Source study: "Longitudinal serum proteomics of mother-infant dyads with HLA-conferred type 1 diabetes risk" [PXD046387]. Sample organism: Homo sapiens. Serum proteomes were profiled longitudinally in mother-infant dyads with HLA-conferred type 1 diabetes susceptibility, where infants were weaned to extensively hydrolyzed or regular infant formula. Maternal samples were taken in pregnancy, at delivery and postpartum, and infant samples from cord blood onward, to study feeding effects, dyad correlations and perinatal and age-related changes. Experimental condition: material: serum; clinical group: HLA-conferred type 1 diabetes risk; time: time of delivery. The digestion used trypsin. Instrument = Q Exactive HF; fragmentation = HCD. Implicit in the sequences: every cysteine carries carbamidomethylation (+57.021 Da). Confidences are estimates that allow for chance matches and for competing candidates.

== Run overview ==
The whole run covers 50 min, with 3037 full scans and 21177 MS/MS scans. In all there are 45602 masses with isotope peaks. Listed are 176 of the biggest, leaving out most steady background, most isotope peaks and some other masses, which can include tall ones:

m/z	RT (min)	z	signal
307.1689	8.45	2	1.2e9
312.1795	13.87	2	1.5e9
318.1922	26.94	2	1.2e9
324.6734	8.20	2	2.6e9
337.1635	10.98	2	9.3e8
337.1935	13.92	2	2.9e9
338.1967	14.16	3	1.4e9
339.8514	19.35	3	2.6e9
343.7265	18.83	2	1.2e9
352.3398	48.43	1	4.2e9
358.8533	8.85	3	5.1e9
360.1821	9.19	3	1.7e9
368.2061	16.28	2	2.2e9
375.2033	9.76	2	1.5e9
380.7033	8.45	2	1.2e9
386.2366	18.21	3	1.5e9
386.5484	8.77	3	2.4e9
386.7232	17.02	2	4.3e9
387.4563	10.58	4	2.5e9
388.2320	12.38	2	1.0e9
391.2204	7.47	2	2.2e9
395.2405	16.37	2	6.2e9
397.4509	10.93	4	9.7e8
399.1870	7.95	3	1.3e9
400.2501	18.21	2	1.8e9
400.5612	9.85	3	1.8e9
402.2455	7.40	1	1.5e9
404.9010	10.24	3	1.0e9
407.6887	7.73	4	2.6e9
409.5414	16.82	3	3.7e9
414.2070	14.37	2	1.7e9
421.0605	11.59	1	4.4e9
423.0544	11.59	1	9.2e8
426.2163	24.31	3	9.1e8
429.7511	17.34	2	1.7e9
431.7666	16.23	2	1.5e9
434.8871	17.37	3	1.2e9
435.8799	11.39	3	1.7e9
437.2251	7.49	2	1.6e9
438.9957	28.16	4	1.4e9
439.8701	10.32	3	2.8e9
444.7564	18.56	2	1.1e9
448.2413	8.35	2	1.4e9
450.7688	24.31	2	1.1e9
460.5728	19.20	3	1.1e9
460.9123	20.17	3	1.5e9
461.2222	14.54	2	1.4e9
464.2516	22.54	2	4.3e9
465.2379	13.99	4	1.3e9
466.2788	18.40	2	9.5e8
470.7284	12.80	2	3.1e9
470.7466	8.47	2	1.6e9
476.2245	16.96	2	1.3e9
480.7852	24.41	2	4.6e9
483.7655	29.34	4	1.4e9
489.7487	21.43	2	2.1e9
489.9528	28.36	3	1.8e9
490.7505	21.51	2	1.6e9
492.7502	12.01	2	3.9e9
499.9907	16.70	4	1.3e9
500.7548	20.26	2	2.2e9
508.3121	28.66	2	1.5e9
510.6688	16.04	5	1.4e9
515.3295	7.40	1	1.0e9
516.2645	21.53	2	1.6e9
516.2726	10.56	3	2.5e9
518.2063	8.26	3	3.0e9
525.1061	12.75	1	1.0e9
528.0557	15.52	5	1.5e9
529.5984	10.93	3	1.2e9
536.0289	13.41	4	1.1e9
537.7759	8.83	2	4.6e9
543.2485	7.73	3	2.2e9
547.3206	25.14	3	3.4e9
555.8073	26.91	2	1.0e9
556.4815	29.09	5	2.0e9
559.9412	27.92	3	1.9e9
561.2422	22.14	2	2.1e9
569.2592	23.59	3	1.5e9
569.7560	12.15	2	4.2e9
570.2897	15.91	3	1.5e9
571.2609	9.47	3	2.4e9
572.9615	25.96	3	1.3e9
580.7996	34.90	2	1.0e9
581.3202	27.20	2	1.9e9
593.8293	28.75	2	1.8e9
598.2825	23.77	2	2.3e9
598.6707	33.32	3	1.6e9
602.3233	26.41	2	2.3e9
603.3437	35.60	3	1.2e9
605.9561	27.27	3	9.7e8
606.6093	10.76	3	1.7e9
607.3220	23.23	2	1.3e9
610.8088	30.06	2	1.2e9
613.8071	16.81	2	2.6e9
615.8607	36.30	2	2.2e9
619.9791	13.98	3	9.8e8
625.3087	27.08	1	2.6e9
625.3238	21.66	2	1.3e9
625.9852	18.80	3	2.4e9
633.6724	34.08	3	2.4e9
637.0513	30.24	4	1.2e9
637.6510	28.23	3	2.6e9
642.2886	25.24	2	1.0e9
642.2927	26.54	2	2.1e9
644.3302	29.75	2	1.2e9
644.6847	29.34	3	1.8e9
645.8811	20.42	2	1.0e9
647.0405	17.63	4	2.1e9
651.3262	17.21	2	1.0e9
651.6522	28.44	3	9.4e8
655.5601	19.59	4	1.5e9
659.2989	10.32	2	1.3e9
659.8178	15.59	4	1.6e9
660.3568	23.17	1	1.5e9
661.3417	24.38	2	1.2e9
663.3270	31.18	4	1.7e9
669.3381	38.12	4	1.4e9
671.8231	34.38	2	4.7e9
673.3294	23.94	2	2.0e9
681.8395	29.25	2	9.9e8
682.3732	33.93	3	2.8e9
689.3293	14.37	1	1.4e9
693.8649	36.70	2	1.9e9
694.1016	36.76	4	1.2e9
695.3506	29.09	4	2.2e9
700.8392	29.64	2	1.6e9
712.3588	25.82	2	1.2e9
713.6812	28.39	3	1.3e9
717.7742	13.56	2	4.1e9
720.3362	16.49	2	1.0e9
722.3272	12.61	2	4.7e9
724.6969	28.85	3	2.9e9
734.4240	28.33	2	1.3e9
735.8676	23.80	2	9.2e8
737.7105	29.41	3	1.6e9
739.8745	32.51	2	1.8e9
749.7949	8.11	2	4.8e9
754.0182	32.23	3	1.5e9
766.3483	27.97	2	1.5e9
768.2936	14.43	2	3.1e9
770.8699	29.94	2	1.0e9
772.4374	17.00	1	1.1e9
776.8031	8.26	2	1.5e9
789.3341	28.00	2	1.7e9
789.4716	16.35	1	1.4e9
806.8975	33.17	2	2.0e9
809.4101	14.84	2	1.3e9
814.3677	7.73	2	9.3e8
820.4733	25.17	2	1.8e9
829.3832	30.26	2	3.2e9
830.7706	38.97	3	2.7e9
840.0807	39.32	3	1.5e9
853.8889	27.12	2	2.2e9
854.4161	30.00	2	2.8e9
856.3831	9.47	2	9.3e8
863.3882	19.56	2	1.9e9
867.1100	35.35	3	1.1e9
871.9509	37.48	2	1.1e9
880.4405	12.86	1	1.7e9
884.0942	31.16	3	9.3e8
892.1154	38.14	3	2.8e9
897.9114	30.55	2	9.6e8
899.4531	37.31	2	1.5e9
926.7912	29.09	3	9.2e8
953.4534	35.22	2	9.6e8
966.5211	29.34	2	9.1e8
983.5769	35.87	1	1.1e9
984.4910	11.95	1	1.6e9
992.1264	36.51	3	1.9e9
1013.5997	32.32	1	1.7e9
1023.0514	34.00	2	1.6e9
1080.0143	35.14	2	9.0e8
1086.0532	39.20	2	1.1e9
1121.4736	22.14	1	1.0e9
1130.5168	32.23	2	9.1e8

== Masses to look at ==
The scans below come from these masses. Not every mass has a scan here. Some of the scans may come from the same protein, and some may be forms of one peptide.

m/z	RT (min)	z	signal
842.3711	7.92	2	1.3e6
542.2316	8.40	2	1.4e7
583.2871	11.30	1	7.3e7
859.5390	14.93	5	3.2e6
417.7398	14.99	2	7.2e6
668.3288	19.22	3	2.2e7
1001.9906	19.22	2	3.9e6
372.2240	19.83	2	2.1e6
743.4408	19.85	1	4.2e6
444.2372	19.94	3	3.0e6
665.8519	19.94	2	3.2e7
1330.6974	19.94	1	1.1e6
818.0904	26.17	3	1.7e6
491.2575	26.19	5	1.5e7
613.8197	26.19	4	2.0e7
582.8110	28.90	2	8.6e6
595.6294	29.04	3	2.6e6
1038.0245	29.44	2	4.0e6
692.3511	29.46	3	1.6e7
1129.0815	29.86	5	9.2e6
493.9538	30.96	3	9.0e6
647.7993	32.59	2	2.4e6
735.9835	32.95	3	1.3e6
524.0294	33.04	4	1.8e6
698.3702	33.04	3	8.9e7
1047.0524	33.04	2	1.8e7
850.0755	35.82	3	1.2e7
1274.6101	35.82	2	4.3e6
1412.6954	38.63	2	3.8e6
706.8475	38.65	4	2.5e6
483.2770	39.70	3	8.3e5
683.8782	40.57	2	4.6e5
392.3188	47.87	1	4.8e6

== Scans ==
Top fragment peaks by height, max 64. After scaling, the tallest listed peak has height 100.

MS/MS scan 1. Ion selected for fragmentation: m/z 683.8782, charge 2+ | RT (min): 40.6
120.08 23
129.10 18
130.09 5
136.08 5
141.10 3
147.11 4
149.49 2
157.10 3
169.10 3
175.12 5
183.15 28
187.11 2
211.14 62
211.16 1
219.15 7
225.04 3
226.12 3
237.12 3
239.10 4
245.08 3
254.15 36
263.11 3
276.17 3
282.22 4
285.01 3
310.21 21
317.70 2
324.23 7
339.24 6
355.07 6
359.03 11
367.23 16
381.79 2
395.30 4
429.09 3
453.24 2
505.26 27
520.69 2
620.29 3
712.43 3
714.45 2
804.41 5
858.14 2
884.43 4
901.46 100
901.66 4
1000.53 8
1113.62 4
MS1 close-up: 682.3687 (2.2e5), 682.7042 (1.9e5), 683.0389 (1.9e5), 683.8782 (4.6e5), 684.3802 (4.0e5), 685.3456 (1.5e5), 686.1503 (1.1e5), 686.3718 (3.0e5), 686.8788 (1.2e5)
Fragment matches: {"175.12": "y1", "505.26": "y4", "620.29": "y5", "804.41": "y7", "901.46": "y8", "1000.53": "y9", "1113.62": "y10", "157.10": "b1", "254.15": "b2", "367.23": "b3", "884.43": "y8-NH3", "129.10": "a1", "339.24": "a3", "141.10": "int. PA-CO", "169.10": "int. PA", "183.15": "int. PL-CO", "211.14": "int. PL", "310.21": "int. PLV"}
Sequence: (carb)-LPLVPALDGCLR
Probability: 0.85
Runners-up: none

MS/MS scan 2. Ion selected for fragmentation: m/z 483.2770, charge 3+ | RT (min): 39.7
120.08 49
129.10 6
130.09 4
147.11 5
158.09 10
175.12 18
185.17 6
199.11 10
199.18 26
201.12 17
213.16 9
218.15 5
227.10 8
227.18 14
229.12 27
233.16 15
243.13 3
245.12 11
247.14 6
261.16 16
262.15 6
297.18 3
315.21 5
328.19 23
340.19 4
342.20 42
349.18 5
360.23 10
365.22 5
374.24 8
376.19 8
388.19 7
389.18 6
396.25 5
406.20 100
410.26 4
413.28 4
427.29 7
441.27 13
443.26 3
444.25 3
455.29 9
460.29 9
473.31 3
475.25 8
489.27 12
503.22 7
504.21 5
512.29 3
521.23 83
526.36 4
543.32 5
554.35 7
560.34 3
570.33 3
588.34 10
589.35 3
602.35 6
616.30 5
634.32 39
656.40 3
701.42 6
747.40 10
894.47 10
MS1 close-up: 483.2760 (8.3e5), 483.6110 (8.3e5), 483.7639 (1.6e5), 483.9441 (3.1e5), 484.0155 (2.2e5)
Fragment matches: {"175.12": "y1", "262.15": "y2", "349.18": "y3", "406.20": "y4", "521.23": "y5", "634.32": "y6", "747.40": "y7", "894.47": "y8", "227.18": "b2", "342.20": "b3", "455.29": "b4", "554.35": "b5", "701.42": "b6", "158.09": "y1-NH3", "245.12": "y2-NH3", "388.19": "y4-H2O", "389.18": "y4-NH3", "503.22": "y5-H2O", "504.21": "y5-NH3", "616.30": "y6-H2O", "199.18": "a2", "427.29": "a4", "526.36": "a5", "185.17": "int. LV-CO", "201.12": "int. LD-CO", "213.16": "int. LV", "229.12": "int. LD", "233.16": "int. FL-CO", "247.14": "int. VF", "261.16": "int. FL", "328.19": "int. DLV", "360.23": "int. LVF", "374.24": "int. FLL", "441.27": "int. LDLV", "473.31": "int. LVFL", "475.25": "int. DLVF", "489.27": "int. FLLD", "120.08": "F immonium"}
Sequence: LLDLVFLLDGSSR
Probability: 0.99
Runners-up: none

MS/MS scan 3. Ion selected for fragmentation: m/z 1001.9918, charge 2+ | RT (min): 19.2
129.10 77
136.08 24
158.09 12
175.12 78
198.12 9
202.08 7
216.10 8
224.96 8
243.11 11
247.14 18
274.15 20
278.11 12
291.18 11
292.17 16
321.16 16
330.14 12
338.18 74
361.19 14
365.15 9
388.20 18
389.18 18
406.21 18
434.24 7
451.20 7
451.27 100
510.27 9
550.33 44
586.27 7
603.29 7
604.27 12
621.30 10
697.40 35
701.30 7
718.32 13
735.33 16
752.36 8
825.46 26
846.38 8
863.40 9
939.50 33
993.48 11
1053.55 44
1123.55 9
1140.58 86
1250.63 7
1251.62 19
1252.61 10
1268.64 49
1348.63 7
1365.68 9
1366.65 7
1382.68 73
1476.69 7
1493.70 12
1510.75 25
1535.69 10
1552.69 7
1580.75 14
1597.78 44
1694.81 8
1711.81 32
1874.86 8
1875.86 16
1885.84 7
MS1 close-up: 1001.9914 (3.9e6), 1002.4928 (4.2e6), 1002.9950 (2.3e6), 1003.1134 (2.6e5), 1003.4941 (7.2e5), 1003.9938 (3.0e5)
Fragment matches: {"175.12": "y1", "338.18": "y2", "451.27": "y3", "550.33": "y4", "697.40": "y5", "825.46": "y6", "939.50": "y7", "1053.55": "y8", "1140.58": "y9", "1268.64": "y10", "1382.68": "y11", "1510.75": "y12", "1597.78": "y13", "1711.81": "y14", "1874.86": "y15", "292.17": "b2", "406.21": "b3", "621.30": "b5", "735.33": "b6", "863.40": "b7", "158.09": "y1-NH3", "321.16": "y2-NH3", "434.24": "y3-NH3", "1123.55": "y9-NH3", "1250.63": "y10-H2O", "1251.62": "y10-NH3", "1493.70": "y12-NH3", "1580.75": "y13-NH3", "1694.81": "y14-NH3", "274.15": "b2-H2O", "388.20": "b3-H2O", "389.18": "b3-NH3", "603.29": "b5-H2O", "604.27": "b5-NH3", "718.32": "b6-NH3", "846.38": "b7-NH3", "1535.69": "b13-NH3", "993.48": "precursor-NH3++", "202.08": "int. NS", "216.10": "int. SQ", "243.11": "int. QN", "247.14": "int. FV", "278.11": "int. YN", "330.14": "int. NSQ", "365.15": "int. YNS", "136.08": "Y immonium", "1875.86": "y15 M+1"}
Sequence: KYNSQNQSNNQFVLYR
Probability: 0.99
Runners-up: none

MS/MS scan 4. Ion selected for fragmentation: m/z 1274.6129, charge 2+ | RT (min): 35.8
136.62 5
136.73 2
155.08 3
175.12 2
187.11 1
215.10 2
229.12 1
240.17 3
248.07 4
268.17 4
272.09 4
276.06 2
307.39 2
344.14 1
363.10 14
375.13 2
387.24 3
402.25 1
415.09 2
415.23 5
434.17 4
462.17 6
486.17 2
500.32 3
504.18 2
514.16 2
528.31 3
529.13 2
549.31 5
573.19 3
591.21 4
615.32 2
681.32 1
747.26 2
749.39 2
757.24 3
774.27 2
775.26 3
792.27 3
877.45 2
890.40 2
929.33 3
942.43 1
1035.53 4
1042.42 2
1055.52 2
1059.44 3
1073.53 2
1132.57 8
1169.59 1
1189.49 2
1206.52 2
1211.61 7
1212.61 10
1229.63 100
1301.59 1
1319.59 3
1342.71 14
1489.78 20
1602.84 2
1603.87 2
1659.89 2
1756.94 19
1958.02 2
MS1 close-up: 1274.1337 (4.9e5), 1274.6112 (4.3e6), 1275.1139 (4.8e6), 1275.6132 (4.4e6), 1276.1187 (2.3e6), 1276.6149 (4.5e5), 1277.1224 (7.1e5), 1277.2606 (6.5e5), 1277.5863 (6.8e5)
Fragment matches: {"175.12": "y1", "402.25": "y3", "549.31": "y4", "749.39": "y6", "877.45": "y7", "1035.53": "y9", "1132.57": "y10", "1229.63": "y11", "615.32": "y11++", "1342.71": "y12", "1489.78": "y13", "1659.89": "y15", "1756.94": "y16", "1958.02": "y18", "248.07": "b2", "363.10": "b3", "462.17": "b4", "591.21": "b5", "792.27": "b7", "1059.44": "b10", "1206.52": "b11", "1319.59": "b12", "1211.61": "y11-H2O", "1212.61": "y11-NH3", "573.19": "b5-H2O", "774.27": "b7-H2O", "775.26": "b7-NH3", "929.33": "b9-NH3", "1042.42": "b10-NH3", "1189.49": "b11-NH3", "1301.59": "b12-H2O", "434.17": "a4", "155.08": "int. PG", "187.11": "int. DV-CO", "215.10": "int. DV", "229.12": "int. VE", "268.17": "int. PGI", "276.06": "int. CD", "344.14": "int. DVE", "375.13": "int. CDV", "415.23": "int. PGIF", "504.18": "int. CDVE", "528.31": "int. PGIFL"}
Sequence: SCDVESNPGIFLPPGTQAEFNLR
Probability: 0.99
Runners-up: none

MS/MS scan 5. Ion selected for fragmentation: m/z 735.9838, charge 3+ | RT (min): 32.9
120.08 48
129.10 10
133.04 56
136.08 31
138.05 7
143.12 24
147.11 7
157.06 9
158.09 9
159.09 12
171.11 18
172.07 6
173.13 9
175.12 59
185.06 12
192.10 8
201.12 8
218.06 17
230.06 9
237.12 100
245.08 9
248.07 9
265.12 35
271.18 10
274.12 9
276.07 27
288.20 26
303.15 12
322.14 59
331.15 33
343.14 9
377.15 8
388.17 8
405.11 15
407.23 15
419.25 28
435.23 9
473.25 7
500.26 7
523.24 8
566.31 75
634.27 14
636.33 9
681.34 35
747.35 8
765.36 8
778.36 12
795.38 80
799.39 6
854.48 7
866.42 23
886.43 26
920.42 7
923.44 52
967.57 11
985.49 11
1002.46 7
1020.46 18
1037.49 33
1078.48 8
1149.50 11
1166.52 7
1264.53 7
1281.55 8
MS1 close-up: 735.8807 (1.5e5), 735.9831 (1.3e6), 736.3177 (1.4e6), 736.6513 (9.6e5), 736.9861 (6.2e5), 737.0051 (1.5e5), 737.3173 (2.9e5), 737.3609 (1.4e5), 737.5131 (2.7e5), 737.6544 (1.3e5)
Fragment matches: {"175.12": "y1", "288.20": "y2", "419.25": "y3", "566.31": "y4", "681.34": "y5", "795.38": "y6", "866.42": "y7", "923.44": "y8", "1037.49": "y9", "1166.52": "y10", "1281.55": "y11", "265.12": "b2", "322.14": "b3", "435.23": "b4", "765.36": "b7", "158.09": "y1-NH3", "271.18": "y2-NH3", "778.36": "y6-NH3", "1020.46": "y9-NH3", "1149.50": "y10-NH3", "1264.53": "y11-NH3", "634.27": "b6-H2O", "747.35": "b7-H2O", "237.12": "a2", "407.23": "a4", "143.12": "int. GL-CO", "171.11": "int. GL", "172.07": "int. NG", "218.06": "int. CG", "245.08": "int. DE", "248.07": "int. CD-CO", "274.12": "int. LC", "276.07": "int. CD", "331.15": "int. GLC", "377.15": "int. NDF", "388.17": "int. GLCG", "405.11": "int. CDE", "120.08": "F immonium", "133.04": "C(cam) immonium", "136.08": "Y immonium"}
Sequence: TYGLCGICDENGANDFMLR
Probability: 0.99
Runners-up: none

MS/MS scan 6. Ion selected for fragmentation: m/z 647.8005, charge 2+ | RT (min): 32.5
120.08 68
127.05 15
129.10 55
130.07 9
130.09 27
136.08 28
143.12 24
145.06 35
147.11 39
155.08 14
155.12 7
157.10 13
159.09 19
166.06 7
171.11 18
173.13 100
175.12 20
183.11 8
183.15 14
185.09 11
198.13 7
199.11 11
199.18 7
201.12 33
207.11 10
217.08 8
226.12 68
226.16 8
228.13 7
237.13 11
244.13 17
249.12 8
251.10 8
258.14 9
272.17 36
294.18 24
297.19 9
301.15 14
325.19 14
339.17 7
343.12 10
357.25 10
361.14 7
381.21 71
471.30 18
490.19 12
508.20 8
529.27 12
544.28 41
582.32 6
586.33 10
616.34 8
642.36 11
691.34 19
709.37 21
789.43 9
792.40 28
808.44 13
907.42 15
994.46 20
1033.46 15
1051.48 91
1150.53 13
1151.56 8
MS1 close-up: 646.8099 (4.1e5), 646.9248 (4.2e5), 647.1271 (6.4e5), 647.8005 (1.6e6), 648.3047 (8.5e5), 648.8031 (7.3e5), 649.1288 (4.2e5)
Fragment matches: {"147.11": "y1", "294.18": "y2", "381.21": "y3", "544.28": "y4", "691.34": "y5", "792.40": "y6", "907.42": "y7", "994.46": "y8", "1051.48": "y9", "1150.53": "y10", "145.06": "b1", "244.13": "b2", "301.15": "b3", "129.10": "y1-H2O", "130.09": "y1-NH3", "1033.46": "y9-H2O", "226.12": "b2-H2O", "157.10": "int. VG", "217.08": "int. DT", "249.12": "int. TF", "251.10": "int. YS", "361.14": "int. GSDT", "120.08": "F immonium", "136.08": "Y immonium"}
Sequence: (carb)-TVGSDTFYSFK
Probability: 0.90
Runners-up: none

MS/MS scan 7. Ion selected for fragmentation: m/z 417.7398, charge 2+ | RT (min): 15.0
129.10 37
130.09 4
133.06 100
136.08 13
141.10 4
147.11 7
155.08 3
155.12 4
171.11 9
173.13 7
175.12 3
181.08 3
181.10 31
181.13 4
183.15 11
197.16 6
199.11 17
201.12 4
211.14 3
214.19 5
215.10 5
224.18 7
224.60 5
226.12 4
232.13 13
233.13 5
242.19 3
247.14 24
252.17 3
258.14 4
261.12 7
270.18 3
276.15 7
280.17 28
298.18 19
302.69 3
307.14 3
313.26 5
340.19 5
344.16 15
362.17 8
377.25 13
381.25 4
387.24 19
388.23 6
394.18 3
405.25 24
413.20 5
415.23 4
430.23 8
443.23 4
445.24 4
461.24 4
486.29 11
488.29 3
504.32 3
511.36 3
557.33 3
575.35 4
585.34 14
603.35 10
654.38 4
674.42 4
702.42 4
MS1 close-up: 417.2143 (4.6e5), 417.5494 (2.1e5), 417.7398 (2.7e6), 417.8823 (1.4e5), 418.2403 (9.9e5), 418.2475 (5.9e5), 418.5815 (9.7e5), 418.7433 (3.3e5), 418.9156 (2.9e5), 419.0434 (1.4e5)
Fragment matches: {"133.06": "y1", "232.13": "y2", "430.23": "y4", "242.19": "b2", "405.25": "b3", "603.35": "b5", "702.42": "b6", "215.10": "y2-NH3", "413.20": "y4-NH3", "224.18": "b2-H2O", "387.24": "b3-H2O", "585.34": "b5-H2O", "214.19": "a2", "377.25": "a3", "575.35": "a5", "674.42": "a6", "171.11": "int. PT-CO", "173.13": "int. TV-CO", "181.10": "int. PT-H2O", "199.11": "int. PT", "201.12": "int. TV", "233.13": "int. YP-CO", "261.12": "int. YP", "280.17": "int. PTV-H2O", "298.18": "int. PTV", "344.16": "int. YPT-H2O", "362.17": "int. YPT", "461.24": "int. YPTV", "136.08": "Y immonium"}
Sequence: KIYPTVN
Probability: 0.85
Runners-up: none

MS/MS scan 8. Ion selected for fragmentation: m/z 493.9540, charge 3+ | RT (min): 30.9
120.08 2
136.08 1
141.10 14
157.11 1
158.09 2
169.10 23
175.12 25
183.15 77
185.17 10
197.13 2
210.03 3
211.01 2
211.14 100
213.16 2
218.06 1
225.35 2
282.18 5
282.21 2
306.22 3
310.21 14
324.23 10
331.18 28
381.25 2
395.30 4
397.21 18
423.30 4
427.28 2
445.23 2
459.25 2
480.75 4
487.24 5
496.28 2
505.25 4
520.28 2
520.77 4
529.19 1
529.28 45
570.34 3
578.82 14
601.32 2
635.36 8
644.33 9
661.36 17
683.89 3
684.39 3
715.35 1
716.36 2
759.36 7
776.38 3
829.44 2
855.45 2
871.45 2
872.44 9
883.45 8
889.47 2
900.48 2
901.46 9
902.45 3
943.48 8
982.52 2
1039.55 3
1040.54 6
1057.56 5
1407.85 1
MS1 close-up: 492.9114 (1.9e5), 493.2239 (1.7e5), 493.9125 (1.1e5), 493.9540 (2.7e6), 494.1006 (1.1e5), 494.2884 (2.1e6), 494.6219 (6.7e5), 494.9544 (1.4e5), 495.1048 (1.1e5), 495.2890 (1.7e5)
Fragment matches: {"175.12": "y1", "661.36": "y5", "331.18": "y5++", "776.38": "y6", "889.47": "y7", "445.23": "y7++", "480.75": "y8++", "1057.56": "y9", "529.28": "y9++", "578.82": "y10++", "635.36": "y11++", "683.89": "y12++", "211.14": "b2", "324.23": "b3", "423.30": "b4", "157.11": "y1-H2O", "158.09": "y1-NH3", "427.28": "y3-NH3", "644.33": "y5-NH3", "759.36": "y6-NH3", "872.44": "y7-NH3", "943.48": "y8-NH3", "1039.55": "y9-H2O", "1040.54": "y9-NH3", "520.28": "y9-H2O++", "520.77": "y9-NH3++", "306.22": "b3-H2O", "183.15": "a2", "395.30": "a4", "141.10": "int. PA-CO", "169.10": "int. PA", "185.17": "int. LV-CO", "197.13": "int. VP", "213.16": "int. LV", "218.06": "int. GC", "282.18": "int. PAL", "310.21": "int. PLV", "381.25": "int. LVPA", "397.21": "int. PALD", "487.24": "int. GCLR", "684.39": "y12++ M+1"}
Sequence: LPLVPALDGCLRR
Probability: 0.99
Runners-up: none

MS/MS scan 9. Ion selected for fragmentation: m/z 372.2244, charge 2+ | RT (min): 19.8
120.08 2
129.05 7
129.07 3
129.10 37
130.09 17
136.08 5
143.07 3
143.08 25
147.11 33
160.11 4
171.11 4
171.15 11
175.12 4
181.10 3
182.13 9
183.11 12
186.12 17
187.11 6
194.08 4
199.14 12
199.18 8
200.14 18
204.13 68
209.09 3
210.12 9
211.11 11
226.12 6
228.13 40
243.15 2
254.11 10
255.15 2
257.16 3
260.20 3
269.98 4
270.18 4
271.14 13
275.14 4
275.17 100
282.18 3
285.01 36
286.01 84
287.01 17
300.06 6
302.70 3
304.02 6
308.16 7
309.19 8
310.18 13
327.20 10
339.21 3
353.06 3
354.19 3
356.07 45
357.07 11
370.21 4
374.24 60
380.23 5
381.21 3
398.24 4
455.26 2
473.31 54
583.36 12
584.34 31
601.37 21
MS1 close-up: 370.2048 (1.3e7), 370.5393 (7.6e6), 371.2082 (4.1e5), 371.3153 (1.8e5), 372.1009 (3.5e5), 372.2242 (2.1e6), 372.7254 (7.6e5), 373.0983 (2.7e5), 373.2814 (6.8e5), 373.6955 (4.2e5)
Fragment matches: {"147.11": "y1", "204.13": "y2", "275.17": "y3", "374.24": "y4", "473.31": "y5", "601.37": "y6", "143.08": "b1", "271.14": "b2", "370.21": "b3", "129.10": "y1-H2O", "130.09": "y1-NH3", "186.12": "y2-H2O", "187.11": "y2-NH3", "257.16": "y3-H2O", "584.34": "y6-NH3", "254.11": "b2-NH3", "243.15": "a2", "129.07": "int. AG", "171.11": "int. VA", "171.15": "int. VV-CO", "199.14": "int. VV", "200.14": "int. QV-CO", "228.13": "int. QV", "270.18": "int. VVA", "327.20": "int. QVV", "398.24": "int. QVVA"}
Sequence: (carb)-VQVVAGK
Probability: 0.90
Runners-up: none

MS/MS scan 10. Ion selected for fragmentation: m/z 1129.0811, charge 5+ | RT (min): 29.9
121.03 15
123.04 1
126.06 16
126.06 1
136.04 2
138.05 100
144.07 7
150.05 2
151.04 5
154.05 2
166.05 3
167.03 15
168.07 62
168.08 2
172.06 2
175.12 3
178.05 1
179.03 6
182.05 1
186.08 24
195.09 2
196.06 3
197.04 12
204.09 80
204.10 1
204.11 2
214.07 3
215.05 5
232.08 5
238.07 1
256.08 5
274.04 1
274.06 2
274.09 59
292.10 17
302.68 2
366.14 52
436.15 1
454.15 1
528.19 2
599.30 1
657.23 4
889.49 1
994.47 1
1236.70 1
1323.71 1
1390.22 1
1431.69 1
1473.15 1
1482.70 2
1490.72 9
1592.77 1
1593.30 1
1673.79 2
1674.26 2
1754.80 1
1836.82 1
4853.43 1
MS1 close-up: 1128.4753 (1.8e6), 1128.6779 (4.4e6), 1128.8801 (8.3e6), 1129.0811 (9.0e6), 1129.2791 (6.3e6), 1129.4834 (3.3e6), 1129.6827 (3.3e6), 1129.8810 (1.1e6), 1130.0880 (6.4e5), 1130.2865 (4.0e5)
Fragment matches: -
Sequence: unknown

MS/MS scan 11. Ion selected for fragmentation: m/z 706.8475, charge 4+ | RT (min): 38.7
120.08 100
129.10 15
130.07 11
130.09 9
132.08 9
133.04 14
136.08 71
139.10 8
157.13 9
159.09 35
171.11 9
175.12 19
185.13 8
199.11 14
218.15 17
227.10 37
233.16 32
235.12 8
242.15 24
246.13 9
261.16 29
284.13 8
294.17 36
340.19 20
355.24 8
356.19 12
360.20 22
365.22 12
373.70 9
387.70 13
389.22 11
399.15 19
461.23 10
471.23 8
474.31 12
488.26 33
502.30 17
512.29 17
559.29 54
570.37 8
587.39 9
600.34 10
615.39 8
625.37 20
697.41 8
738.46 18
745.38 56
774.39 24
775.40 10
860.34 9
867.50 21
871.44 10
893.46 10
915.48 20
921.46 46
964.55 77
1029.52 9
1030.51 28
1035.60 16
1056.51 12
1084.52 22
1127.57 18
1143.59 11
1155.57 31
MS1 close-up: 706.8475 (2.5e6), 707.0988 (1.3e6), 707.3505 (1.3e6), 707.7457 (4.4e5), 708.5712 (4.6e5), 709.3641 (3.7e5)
Fragment matches: {"175.12": "y1", "360.20": "y3", "488.26": "y4", "559.29": "y5", "745.38": "y6", "915.48": "y8", "1029.52": "y9", "261.16": "b2", "502.30": "b5", "615.39": "b6", "471.23": "y4-NH3", "233.16": "a2", "474.31": "a5", "242.15": "int. LGA", "284.13": "int. PGE", "355.24": "int. LGAL", "389.22": "int. FLGA", "399.15": "int. PGED", "120.08": "F immonium", "133.04": "C(cam) immonium", "159.09": "W immonium"}
Sequence: LFLGALPGEDSSTSFCLNGLWAQGQR
Probability: 0.90
Runners-up: none

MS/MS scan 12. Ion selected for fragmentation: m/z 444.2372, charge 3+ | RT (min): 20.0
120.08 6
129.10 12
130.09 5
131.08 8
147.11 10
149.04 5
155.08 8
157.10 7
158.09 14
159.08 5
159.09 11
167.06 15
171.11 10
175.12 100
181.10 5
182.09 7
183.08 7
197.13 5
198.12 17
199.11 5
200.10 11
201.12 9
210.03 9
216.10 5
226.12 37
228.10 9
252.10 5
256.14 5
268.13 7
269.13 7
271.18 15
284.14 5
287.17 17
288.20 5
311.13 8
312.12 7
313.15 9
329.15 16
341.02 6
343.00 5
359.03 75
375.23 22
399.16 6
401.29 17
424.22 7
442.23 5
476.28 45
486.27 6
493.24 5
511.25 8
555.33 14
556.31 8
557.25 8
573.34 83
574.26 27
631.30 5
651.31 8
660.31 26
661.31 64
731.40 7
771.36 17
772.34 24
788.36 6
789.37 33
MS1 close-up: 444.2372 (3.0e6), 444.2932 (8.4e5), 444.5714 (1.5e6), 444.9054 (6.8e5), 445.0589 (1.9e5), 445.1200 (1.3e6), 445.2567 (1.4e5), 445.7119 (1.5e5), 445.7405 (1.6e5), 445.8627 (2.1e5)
Fragment matches: {"175.12": "y1", "288.20": "y2", "375.23": "y3", "476.28": "y4", "573.34": "y5", "287.17": "y5++", "731.40": "y7", "200.10": "b2", "329.15": "b3", "442.23": "b4", "158.09": "y1-NH3", "271.18": "y2-NH3", "555.33": "y5-H2O", "556.31": "y5-NH3", "182.09": "b2-H2O", "183.08": "b2-NH3", "311.13": "b3-H2O", "312.12": "b3-NH3", "424.22": "b4-H2O", "511.25": "b5-H2O", "131.08": "int. SA-CO", "159.08": "int. SA", "171.11": "int. PT-CO", "181.10": "int. PT-H2O", "199.11": "int. PT", "201.12": "int. IS"}
Sequence: QAEISASAPTSLR
Probability: 0.99
Runners-up: none

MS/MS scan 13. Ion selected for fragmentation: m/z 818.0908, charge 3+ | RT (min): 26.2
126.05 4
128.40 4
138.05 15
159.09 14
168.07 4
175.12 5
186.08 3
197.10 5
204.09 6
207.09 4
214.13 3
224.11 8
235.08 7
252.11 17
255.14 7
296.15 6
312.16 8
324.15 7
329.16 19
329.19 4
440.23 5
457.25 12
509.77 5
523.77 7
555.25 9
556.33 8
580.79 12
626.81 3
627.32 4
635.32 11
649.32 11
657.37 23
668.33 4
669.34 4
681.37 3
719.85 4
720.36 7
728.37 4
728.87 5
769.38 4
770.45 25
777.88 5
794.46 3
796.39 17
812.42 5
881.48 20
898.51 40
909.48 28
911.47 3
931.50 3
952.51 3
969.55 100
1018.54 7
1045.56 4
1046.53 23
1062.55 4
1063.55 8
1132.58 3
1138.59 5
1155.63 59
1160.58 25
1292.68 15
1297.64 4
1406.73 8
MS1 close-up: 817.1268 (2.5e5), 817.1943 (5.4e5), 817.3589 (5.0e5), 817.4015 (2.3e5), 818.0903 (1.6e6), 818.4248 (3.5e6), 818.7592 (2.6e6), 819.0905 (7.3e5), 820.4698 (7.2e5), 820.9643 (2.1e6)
Fragment matches: {"175.12": "y1", "329.19": "y3", "457.25": "y5", "556.33": "y6", "657.37": "y7", "770.45": "y8", "898.51": "y9", "969.55": "y10", "1155.63": "y11", "1292.68": "y12", "1406.73": "y13", "329.16": "b3", "555.25": "b5", "668.33": "b6", "796.39": "b7", "909.48": "b8", "1046.53": "b9", "523.77": "b9++", "1160.58": "b10", "580.79": "b10++", "1297.64": "b11", "649.32": "b11++", "777.88": "b13++", "1062.55": "b19++", "255.14": "y2-NH3", "312.16": "y3-NH3", "440.23": "y5-NH3", "881.48": "y9-NH3", "952.51": "y10-NH3", "1138.59": "y11-NH3", "1018.54": "a9", "1132.58": "a10", "812.42": "precursor-NH3+++", "214.13": "int. GR", "224.11": "int. HN-CO", "252.11": "int. HN", "296.15": "int. HW-CO", "324.15": "int. HW", "159.09": "W immonium"}
Sequence: DGRPEIQLHNHWAQLTVGAGPR
Probability: 0.99
Runners-up: none

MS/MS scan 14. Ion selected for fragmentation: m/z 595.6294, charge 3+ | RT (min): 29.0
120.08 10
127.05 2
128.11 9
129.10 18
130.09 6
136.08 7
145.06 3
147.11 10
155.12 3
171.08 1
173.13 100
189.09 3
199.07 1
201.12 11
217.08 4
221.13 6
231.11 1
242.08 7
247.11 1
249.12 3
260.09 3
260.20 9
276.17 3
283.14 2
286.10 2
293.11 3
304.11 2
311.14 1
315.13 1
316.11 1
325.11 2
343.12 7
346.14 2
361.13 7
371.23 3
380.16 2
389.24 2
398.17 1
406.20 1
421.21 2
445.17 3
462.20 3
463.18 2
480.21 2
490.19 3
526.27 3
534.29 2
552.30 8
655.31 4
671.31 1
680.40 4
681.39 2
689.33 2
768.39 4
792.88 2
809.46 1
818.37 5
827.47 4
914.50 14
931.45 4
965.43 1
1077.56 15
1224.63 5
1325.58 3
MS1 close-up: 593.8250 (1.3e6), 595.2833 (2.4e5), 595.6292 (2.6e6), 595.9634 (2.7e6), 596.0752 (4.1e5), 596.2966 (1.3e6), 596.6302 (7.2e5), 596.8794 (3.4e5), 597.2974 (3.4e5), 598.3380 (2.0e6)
Fragment matches: {"147.11": "y1", "260.20": "y2", "389.24": "y3", "552.30": "y4", "680.40": "y5", "827.47": "y6", "914.50": "y7", "1077.56": "y8", "1224.63": "y9", "792.88": "y13++", "201.12": "b2", "129.10": "y1-H2O", "130.09": "y1-NH3", "371.23": "y3-H2O", "534.29": "y4-H2O", "173.13": "a2", "127.05": "int. GS-H2O", "145.06": "int. GS", "189.09": "int. DT-CO", "199.07": "int. DT-H2O", "217.08": "int. DT", "221.13": "int. TF-CO", "231.11": "int. TF-H2O", "242.08": "int. GSD-H2O", "249.12": "int. TF", "260.09": "int. GSD", "276.17": "int. FK", "283.14": "int. FY-CO", "286.10": "int. SDT-H2O", "293.11": "int. YE", "304.11": "int. SDT", "311.14": "int. FY", "361.13": "int. GSDT", "380.16": "int. FYS-H2O", "398.17": "int. FYS", "406.20": "int. YEI", "421.21": "int. KYE", "526.27": "int. YSFK", "120.08": "F immonium", "136.08": "Y immonium"}
Sequence: TVGSDTFYSFKYEIK
Probability: 0.99
Runners-up: none

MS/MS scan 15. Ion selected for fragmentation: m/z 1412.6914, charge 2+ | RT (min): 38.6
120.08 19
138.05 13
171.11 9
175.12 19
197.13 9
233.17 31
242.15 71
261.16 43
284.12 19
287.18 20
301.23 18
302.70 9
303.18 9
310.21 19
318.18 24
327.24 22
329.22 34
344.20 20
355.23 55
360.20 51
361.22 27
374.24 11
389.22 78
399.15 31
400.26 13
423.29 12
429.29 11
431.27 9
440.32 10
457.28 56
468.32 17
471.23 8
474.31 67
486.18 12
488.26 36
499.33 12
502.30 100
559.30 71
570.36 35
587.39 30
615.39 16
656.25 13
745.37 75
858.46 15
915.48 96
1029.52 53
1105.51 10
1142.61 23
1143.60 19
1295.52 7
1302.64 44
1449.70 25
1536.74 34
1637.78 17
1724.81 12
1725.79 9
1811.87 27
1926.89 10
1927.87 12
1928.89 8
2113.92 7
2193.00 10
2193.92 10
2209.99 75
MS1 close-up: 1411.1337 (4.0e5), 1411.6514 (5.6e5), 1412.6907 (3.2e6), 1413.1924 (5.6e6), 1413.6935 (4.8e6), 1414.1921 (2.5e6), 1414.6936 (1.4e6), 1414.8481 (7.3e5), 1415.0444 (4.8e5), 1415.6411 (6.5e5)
Same neutral mass as scan 11, at another charge and at about the same time. Recurring here: that scan's b6, y1, y3, y4, y5, y6, y8 and y9.
Fragment matches: {"175.12": "y1", "303.18": "y2", "360.20": "y3", "488.26": "y4", "559.30": "y5", "745.37": "y6", "858.46": "y7", "915.48": "y8", "1029.52": "y9", "1142.61": "y10", "1302.64": "y11", "1449.70": "y12", "1536.74": "y13", "1637.78": "y14", "1724.81": "y15", "1811.87": "y16", "1926.89": "y17", "2209.99": "y20", "1105.51": "y20++", "261.16": "b2", "374.24": "b3", "431.27": "b4", "502.30": "b5", "615.39": "b6", "471.23": "y4-NH3", "2193.00": "y20-NH3", "233.17": "a2", "474.31": "a5", "587.39": "a6", "171.11": "int. LG", "242.15": "int. LGA", "284.12": "int. PGE", "318.18": "int. FLG", "355.23": "int. LGAL", "389.22": "int. FLGA", "399.15": "int. PGED", "486.18": "int. PGEDS", "120.08": "F immonium"}
Sequence: LFLGALPGEDSSTSFCLNGLWAQGQR
Probability: 0.99
Runners-up: none

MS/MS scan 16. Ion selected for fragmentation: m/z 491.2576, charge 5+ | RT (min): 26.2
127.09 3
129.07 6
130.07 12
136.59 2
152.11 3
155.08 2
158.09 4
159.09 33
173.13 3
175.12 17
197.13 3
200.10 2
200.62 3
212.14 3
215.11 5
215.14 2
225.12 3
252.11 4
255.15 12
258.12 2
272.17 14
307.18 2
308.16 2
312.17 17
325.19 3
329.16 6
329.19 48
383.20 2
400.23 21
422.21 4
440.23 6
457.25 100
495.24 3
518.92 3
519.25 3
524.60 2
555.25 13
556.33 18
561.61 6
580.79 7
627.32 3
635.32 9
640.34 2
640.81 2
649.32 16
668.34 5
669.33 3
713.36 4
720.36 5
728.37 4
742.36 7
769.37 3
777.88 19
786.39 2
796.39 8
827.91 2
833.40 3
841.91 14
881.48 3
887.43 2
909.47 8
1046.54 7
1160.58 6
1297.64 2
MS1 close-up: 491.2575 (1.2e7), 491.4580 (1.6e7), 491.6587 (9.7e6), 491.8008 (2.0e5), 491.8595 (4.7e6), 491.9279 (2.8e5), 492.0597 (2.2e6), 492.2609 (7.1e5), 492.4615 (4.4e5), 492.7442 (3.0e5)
The same neutral mass as scan 13, in a different charge state and at about the same time. Recurring here: scan 13's b10++, b11, b11++, b13++, y1, y3, y5 and y6.
Fragment matches: {"175.12": "y1", "272.17": "y2", "136.59": "y2++", "329.19": "y3", "400.23": "y4", "200.62": "y4++", "457.25": "y5", "556.33": "y6", "329.16": "b3", "555.25": "b5", "668.34": "b6", "796.39": "b7", "909.47": "b8", "1046.54": "b9", "1160.58": "b10", "580.79": "b10++", "1297.64": "b11", "649.32": "b11++", "742.36": "b12++", "495.24": "b12+++", "777.88": "b13++", "518.92": "b13+++", "841.91": "b14++", "561.61": "b14+++", "158.09": "y1-NH3", "255.15": "y2-NH3", "312.17": "y3-NH3", "383.20": "y4-NH3", "440.23": "y5-NH3", "640.34": "y7-NH3", "881.48": "y9-NH3", "640.81": "b11-NH3++", "769.37": "b13-NH3++", "833.40": "b14-NH3++", "127.09": "int. GP-CO", "129.07": "int. GA", "155.08": "int. GP", "197.13": "int. LT-H2O", "200.10": "int. AQ", "215.14": "int. LT", "252.11": "int. HN", "258.12": "int. WA", "159.09": "W immonium", "519.25": "b13+++ M+1"}
Sequence: DGRPEIQLHNHWAQLTVGAGPR
Probability: 0.99
Runners-up: none

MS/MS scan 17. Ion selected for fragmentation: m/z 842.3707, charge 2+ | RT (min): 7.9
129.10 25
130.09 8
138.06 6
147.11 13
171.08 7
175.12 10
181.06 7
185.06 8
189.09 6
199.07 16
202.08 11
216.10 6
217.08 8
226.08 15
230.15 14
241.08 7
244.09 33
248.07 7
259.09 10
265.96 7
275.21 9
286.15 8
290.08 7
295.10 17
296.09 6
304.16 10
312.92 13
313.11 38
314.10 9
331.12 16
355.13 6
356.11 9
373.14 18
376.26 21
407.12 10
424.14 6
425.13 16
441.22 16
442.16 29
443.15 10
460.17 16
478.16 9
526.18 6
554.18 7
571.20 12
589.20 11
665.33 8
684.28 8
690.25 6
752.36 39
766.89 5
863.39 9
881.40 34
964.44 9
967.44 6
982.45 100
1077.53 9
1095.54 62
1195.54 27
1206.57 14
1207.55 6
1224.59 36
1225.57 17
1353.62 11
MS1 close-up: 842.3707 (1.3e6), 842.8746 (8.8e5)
Fragment matches: {"147.11": "y1", "275.21": "y2", "376.26": "y3", "665.33": "y5", "752.36": "y6", "881.40": "y7", "982.45": "y8", "1095.54": "y9", "1224.59": "y10", "1353.62": "y11", "217.08": "b2", "331.12": "b3", "460.17": "b4", "589.20": "b5", "129.10": "y1-H2O", "130.09": "y1-NH3", "863.39": "y7-H2O", "964.44": "y8-H2O", "1077.53": "y9-H2O", "1206.57": "y10-H2O", "1207.55": "y10-NH3", "199.07": "b2-H2O", "313.11": "b3-H2O", "314.10": "b3-NH3", "442.16": "b4-H2O", "443.15": "b4-NH3", "571.20": "b5-H2O", "189.09": "a2", "202.08": "int. SN", "216.10": "int. NE-CO", "226.08": "int. NE-H2O", "230.15": "int. TK", "241.08": "int. EE-H2O", "244.09": "int. NE", "248.07": "int. SC", "259.09": "int. EE", "290.08": "int. CE", "355.13": "int. NEE-H2O", "373.14": "int. NEE", "478.16": "int. TESC"}
Sequence: ESNEELTESCETKK
Probability: 0.99
Runners-up: none

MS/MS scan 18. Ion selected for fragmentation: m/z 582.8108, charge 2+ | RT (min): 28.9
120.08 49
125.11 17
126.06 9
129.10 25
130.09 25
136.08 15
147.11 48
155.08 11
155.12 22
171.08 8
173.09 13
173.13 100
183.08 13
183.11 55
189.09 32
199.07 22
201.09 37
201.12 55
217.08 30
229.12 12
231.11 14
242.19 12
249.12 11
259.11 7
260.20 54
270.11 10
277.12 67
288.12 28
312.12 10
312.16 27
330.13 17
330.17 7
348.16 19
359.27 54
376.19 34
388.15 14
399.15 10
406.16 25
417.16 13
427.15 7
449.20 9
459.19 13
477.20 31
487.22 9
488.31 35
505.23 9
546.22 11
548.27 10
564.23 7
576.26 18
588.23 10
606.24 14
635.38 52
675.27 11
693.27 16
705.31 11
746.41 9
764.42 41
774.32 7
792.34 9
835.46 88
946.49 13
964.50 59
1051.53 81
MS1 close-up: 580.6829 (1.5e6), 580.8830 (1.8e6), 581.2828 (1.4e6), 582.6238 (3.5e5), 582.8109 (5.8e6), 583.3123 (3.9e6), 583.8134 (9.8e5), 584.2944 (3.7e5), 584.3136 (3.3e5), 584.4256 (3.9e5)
Fragment matches: {"147.11": "y1", "260.20": "y2", "359.27": "y3", "488.31": "y4", "635.38": "y5", "764.42": "y6", "835.46": "y7", "964.50": "y8", "1051.53": "y9", "201.12": "b2", "330.17": "b3", "129.10": "y1-H2O", "130.09": "y1-NH3", "242.19": "y2-H2O", "746.41": "y6-H2O", "946.49": "y8-H2O", "183.11": "b2-H2O", "312.16": "b3-H2O", "173.13": "a2", "173.09": "int. EA-CO", "183.08": "int. EA-H2O", "189.09": "int. SE-CO", "199.07": "int. SE-H2O", "201.09": "int. EA", "217.08": "int. SE", "229.12": "int. EV", "249.12": "int. EF-CO", "259.11": "int. EF-H2O", "270.11": "int. SEA-H2O", "277.12": "int. EF", "288.12": "int. SEA", "312.12": "int. EAE-H2O", "330.13": "int. EAE", "348.16": "int. AEF", "376.19": "int. FEV", "388.15": "int. EFE-H2O", "406.16": "int. EFE", "417.16": "int. SEAE", "477.20": "int. EAEF", "505.23": "int. EFEV", "120.08": "F immonium"}
Sequence: LSEAEFEVLK
Probability: 0.99
Runners-up: none

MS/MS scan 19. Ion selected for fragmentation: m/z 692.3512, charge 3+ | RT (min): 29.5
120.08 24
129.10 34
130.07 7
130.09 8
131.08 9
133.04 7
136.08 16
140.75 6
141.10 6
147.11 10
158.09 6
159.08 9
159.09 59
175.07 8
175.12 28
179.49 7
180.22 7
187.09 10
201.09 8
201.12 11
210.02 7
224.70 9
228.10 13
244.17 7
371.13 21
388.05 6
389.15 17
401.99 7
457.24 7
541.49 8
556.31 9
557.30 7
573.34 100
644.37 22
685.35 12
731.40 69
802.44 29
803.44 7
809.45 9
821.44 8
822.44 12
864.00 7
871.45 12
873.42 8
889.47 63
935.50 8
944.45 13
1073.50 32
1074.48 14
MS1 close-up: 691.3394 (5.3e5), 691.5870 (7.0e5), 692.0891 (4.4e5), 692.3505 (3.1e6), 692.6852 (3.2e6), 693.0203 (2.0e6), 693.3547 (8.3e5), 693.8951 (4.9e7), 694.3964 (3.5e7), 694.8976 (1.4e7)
Against scan 12, the neutral mass is about 744.34 Da heavier. Shared peaks include scan 12's y1, y5 and y7. Moved by the same mass: scan 12's b2 to 944.45 (b8 here), b3 to 1073.50 (b9 here).
Fragment matches: {"175.12": "y1", "573.34": "y5", "644.37": "y6", "731.40": "y7", "802.44": "y8", "889.47": "y9", "389.15": "b3", "873.42": "b7", "944.45": "b8", "1073.50": "b9", "158.09": "y1-NH3", "556.31": "y5-NH3", "557.30": "y11-H2O++", "371.13": "b3-H2O", "175.07": "a2", "131.08": "int. SA-CO", "159.08": "int. SA", "201.09": "int. AE", "201.12": "int. IS", "457.24": "int. KQAE", "159.09": "W immonium"}
Sequence: DSWLDKQAEISASAPTSLR
Probability: 0.99
Runners-up: none

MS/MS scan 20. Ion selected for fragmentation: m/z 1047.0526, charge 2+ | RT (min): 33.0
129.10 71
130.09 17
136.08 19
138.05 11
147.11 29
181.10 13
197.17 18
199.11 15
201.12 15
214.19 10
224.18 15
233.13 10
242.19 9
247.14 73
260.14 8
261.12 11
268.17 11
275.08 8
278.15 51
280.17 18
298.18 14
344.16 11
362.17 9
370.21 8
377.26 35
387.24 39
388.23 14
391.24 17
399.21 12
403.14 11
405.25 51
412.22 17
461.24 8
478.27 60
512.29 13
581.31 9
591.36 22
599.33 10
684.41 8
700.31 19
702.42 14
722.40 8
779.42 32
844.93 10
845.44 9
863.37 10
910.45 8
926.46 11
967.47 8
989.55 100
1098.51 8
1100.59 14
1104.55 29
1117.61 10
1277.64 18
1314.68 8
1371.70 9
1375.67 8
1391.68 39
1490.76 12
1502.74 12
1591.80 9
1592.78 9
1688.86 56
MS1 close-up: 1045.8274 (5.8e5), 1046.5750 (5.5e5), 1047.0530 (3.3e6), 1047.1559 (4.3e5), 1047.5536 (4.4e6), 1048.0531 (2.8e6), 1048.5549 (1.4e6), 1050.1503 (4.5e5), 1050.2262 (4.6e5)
Against scan 7, this peptide measures about 1258.63 Da heavier. Shared peaks include that scan's b2, b3 and b6. Shifted by that mass: scan 7's y1 to 1391.68 (y12 here), y2 to 1490.76 (y13 here), y4 to 1688.86 (y15 here).
Fragment matches: {"147.11": "y1", "278.15": "y2", "391.24": "y3", "478.27": "y4", "591.36": "y5", "779.42": "y7", "989.55": "y9", "1117.61": "y10", "1277.64": "y11", "1391.68": "y12", "1490.76": "y13", "1591.80": "y14", "1688.86": "y15", "844.93": "y15++", "926.46": "y16++", "242.19": "b2", "405.25": "b3", "702.42": "b6", "1104.55": "b9", "1314.68": "b11", "1371.70": "b12", "1502.74": "b13", "129.10": "y1-H2O", "130.09": "y1-NH3", "260.14": "y2-H2O", "261.12": "y2-NH3", "461.24": "y4-NH3", "1100.59": "y10-NH3", "224.18": "b2-H2O", "387.24": "b3-H2O", "388.23": "b3-NH3", "684.41": "b6-H2O", "214.19": "a2", "377.26": "a3", "181.10": "int. PT-H2O", "199.11": "int. PT", "201.12": "int. TV", "268.17": "int. PLG", "275.08": "int. NC", "280.17": "int. PTV-H2O", "298.18": "int. PTV", "344.16": "int. YPT-H2O", "362.17": "int. YPT", "399.21": "int. PLGM", "403.14": "int. NCQ", "412.22": "int. PTVN", "512.29": "int. PLGMI", "599.33": "int. PLGMIS", "700.31": "int. PTVNCQ", "136.08": "Y immonium"}
Sequence: KIYPTVNCQPLGMISLMK
Probability: 0.99
Runners-up: none

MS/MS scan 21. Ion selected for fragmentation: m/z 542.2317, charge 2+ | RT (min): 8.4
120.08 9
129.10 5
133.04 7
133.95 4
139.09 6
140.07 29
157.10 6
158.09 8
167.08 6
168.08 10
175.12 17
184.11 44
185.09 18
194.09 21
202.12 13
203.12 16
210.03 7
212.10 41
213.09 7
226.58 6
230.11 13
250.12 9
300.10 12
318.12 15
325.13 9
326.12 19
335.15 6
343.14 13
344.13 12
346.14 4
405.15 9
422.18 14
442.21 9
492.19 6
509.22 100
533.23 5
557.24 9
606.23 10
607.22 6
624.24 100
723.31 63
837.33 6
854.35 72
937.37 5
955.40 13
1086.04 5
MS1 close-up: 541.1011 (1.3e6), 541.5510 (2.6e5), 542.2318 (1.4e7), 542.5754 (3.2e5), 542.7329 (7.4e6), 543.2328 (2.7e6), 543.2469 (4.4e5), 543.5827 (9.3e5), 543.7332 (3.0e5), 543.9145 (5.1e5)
Fragment matches: {"175.12": "y1", "335.15": "y2", "422.18": "y3", "509.22": "y4", "624.24": "y5", "723.31": "y6", "854.35": "y7", "955.40": "y8", "230.11": "b2", "158.09": "y1-NH3", "318.12": "y2-NH3", "405.15": "y3-NH3", "492.19": "y4-NH3", "606.23": "y5-H2O", "607.22": "y5-NH3", "212.10": "b2-H2O", "213.09": "b2-NH3", "343.14": "b3-H2O", "344.13": "b3-NH3", "442.21": "b4-H2O", "557.24": "b5-H2O", "202.12": "a2", "533.23": "precursor-H2O++", "346.14": "int. MVD", "133.04": "C(cam) immonium"}
Sequence: QTMVDSSCR
Probability: 0.99
Runners-up: none

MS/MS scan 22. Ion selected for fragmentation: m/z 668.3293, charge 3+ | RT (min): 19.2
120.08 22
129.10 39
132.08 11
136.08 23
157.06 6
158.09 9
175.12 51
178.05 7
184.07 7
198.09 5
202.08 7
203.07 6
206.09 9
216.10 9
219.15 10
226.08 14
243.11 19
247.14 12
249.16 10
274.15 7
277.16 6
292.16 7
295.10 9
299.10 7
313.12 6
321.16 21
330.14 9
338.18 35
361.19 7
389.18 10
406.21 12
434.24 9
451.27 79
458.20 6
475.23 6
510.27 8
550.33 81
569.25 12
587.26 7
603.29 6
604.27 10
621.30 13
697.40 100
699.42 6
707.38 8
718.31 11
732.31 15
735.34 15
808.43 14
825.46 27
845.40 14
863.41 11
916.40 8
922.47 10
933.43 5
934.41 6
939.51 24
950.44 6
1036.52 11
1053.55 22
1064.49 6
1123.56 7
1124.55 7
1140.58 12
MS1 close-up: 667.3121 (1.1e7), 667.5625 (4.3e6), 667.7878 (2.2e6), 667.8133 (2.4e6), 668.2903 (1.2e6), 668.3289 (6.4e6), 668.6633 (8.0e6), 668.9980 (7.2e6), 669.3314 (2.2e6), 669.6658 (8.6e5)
The same neutral mass as scan 3, at another charge and at about the same time. Recurring here: scan 3's y2, y3, y4, y5, y6, y7, y8 and y9.
Fragment matches: {"175.12": "y1", "338.18": "y2", "451.27": "y3", "550.33": "y4", "697.40": "y5", "825.46": "y6", "939.51": "y7", "1053.55": "y8", "1140.58": "y9", "292.16": "b2", "406.21": "b3", "621.30": "b5", "735.34": "b6", "863.41": "b7", "950.44": "b8", "1064.49": "b9", "158.09": "y1-NH3", "321.16": "y2-NH3", "434.24": "y3-NH3", "808.43": "y6-NH3", "922.47": "y7-NH3", "1036.52": "y8-NH3", "1123.56": "y9-NH3", "274.15": "b2-H2O", "389.18": "b3-NH3", "475.23": "b4-H2O", "603.29": "b5-H2O", "604.27": "b5-NH3", "718.31": "b6-NH3", "845.40": "b7-H2O", "184.07": "int. NS-H2O", "198.09": "int. SQ-H2O", "202.08": "int. NS", "216.10": "int. SQ", "219.15": "int. FV-CO", "243.11": "int. QN", "247.14": "int. FV", "249.16": "int. LY-CO", "277.16": "int. LY", "330.14": "int. NSQ", "458.20": "int. SQNQ", "120.08": "F immonium", "136.08": "Y immonium", "1124.55": "y9-NH3 M+1"}
Sequence: KYNSQNQSNNQFVLYR
Probability: 0.99
Runners-up: none

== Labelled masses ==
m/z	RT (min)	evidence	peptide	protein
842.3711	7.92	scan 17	ESNEELTESCETKK	KNG1
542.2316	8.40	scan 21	QTMVDSSCR	VWF
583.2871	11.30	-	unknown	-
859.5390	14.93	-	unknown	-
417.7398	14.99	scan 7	KIYPTVN	KNG1
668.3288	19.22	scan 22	KYNSQNQSNNQFVLYR	KNG1
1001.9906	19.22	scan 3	KYNSQNQSNNQFVLYR	KNG1
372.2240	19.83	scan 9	(carb)-VQVVAGK	KNG1
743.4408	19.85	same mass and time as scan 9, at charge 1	(carb)-VQVVAGK	KNG1
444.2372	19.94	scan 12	QAEISASAPTSLR	SHBG
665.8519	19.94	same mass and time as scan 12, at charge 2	QAEISASAPTSLR	SHBG
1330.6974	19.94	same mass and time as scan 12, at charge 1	QAEISASAPTSLR	SHBG
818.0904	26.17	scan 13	DGRPEIQLHNHWAQLTVGAGPR	SHBG
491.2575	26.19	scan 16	DGRPEIQLHNHWAQLTVGAGPR	SHBG
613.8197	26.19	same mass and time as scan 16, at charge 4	DGRPEIQLHNHWAQLTVGAGPR	SHBG
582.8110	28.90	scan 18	LSEAEFEVLK	VWF
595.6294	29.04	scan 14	TVGSDTFYSFKYEIK	KNG1
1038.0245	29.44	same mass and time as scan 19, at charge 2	DSWLDKQAEISASAPTSLR	SHBG
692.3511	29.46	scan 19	DSWLDKQAEISASAPTSLR	SHBG
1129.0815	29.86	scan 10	unknown	-
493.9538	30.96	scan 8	LPLVPALDGCLRR	SHBG
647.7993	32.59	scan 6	(carb)-TVGSDTFYSFK	KNG1
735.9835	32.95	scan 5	TYGLCGICDENGANDFMLR	VWF
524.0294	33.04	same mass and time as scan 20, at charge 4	KIYPTVNCQPLGMISLMK	KNG1
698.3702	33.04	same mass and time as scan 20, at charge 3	KIYPTVNCQPLGMISLMK	KNG1
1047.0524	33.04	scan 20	KIYPTVNCQPLGMISLMK	KNG1
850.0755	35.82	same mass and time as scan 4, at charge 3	SCDVESNPGIFLPPGTQAEFNLR	SHBG
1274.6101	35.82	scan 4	SCDVESNPGIFLPPGTQAEFNLR	SHBG
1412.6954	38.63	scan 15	LFLGALPGEDSSTSFCLNGLWAQGQR	SHBG
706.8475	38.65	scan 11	LFLGALPGEDSSTSFCLNGLWAQGQR	SHBG
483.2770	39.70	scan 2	LLDLVFLLDGSSR	VWF
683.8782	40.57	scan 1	(carb)-LPLVPALDGCLR	SHBG
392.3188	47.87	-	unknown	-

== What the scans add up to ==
- Scans 1, 4, 8, 11, 12, 13, 15, 16 and 19: 7 peptides of Sex hormone-binding globulin (SHBG, P04278). These scans cover residues 102-123, 184-238 and 347-372 of its 402 residues.
- Scans 2, 5, 18 and 21: 4 peptides of von Willebrand factor (VWF, P04275). These scans cover residues 1053-1061, 1275-1297 and 2081-2099 of its 2813 residues.
- Scans 3, 6, 7, 9, 14, 17, 20 and 22: 7 peptides of Kininogen-1 (KNG1, P01042). These scans cover residues 43-58, 65-79, 309-315, 331-344 and 363-380 of its 644 residues.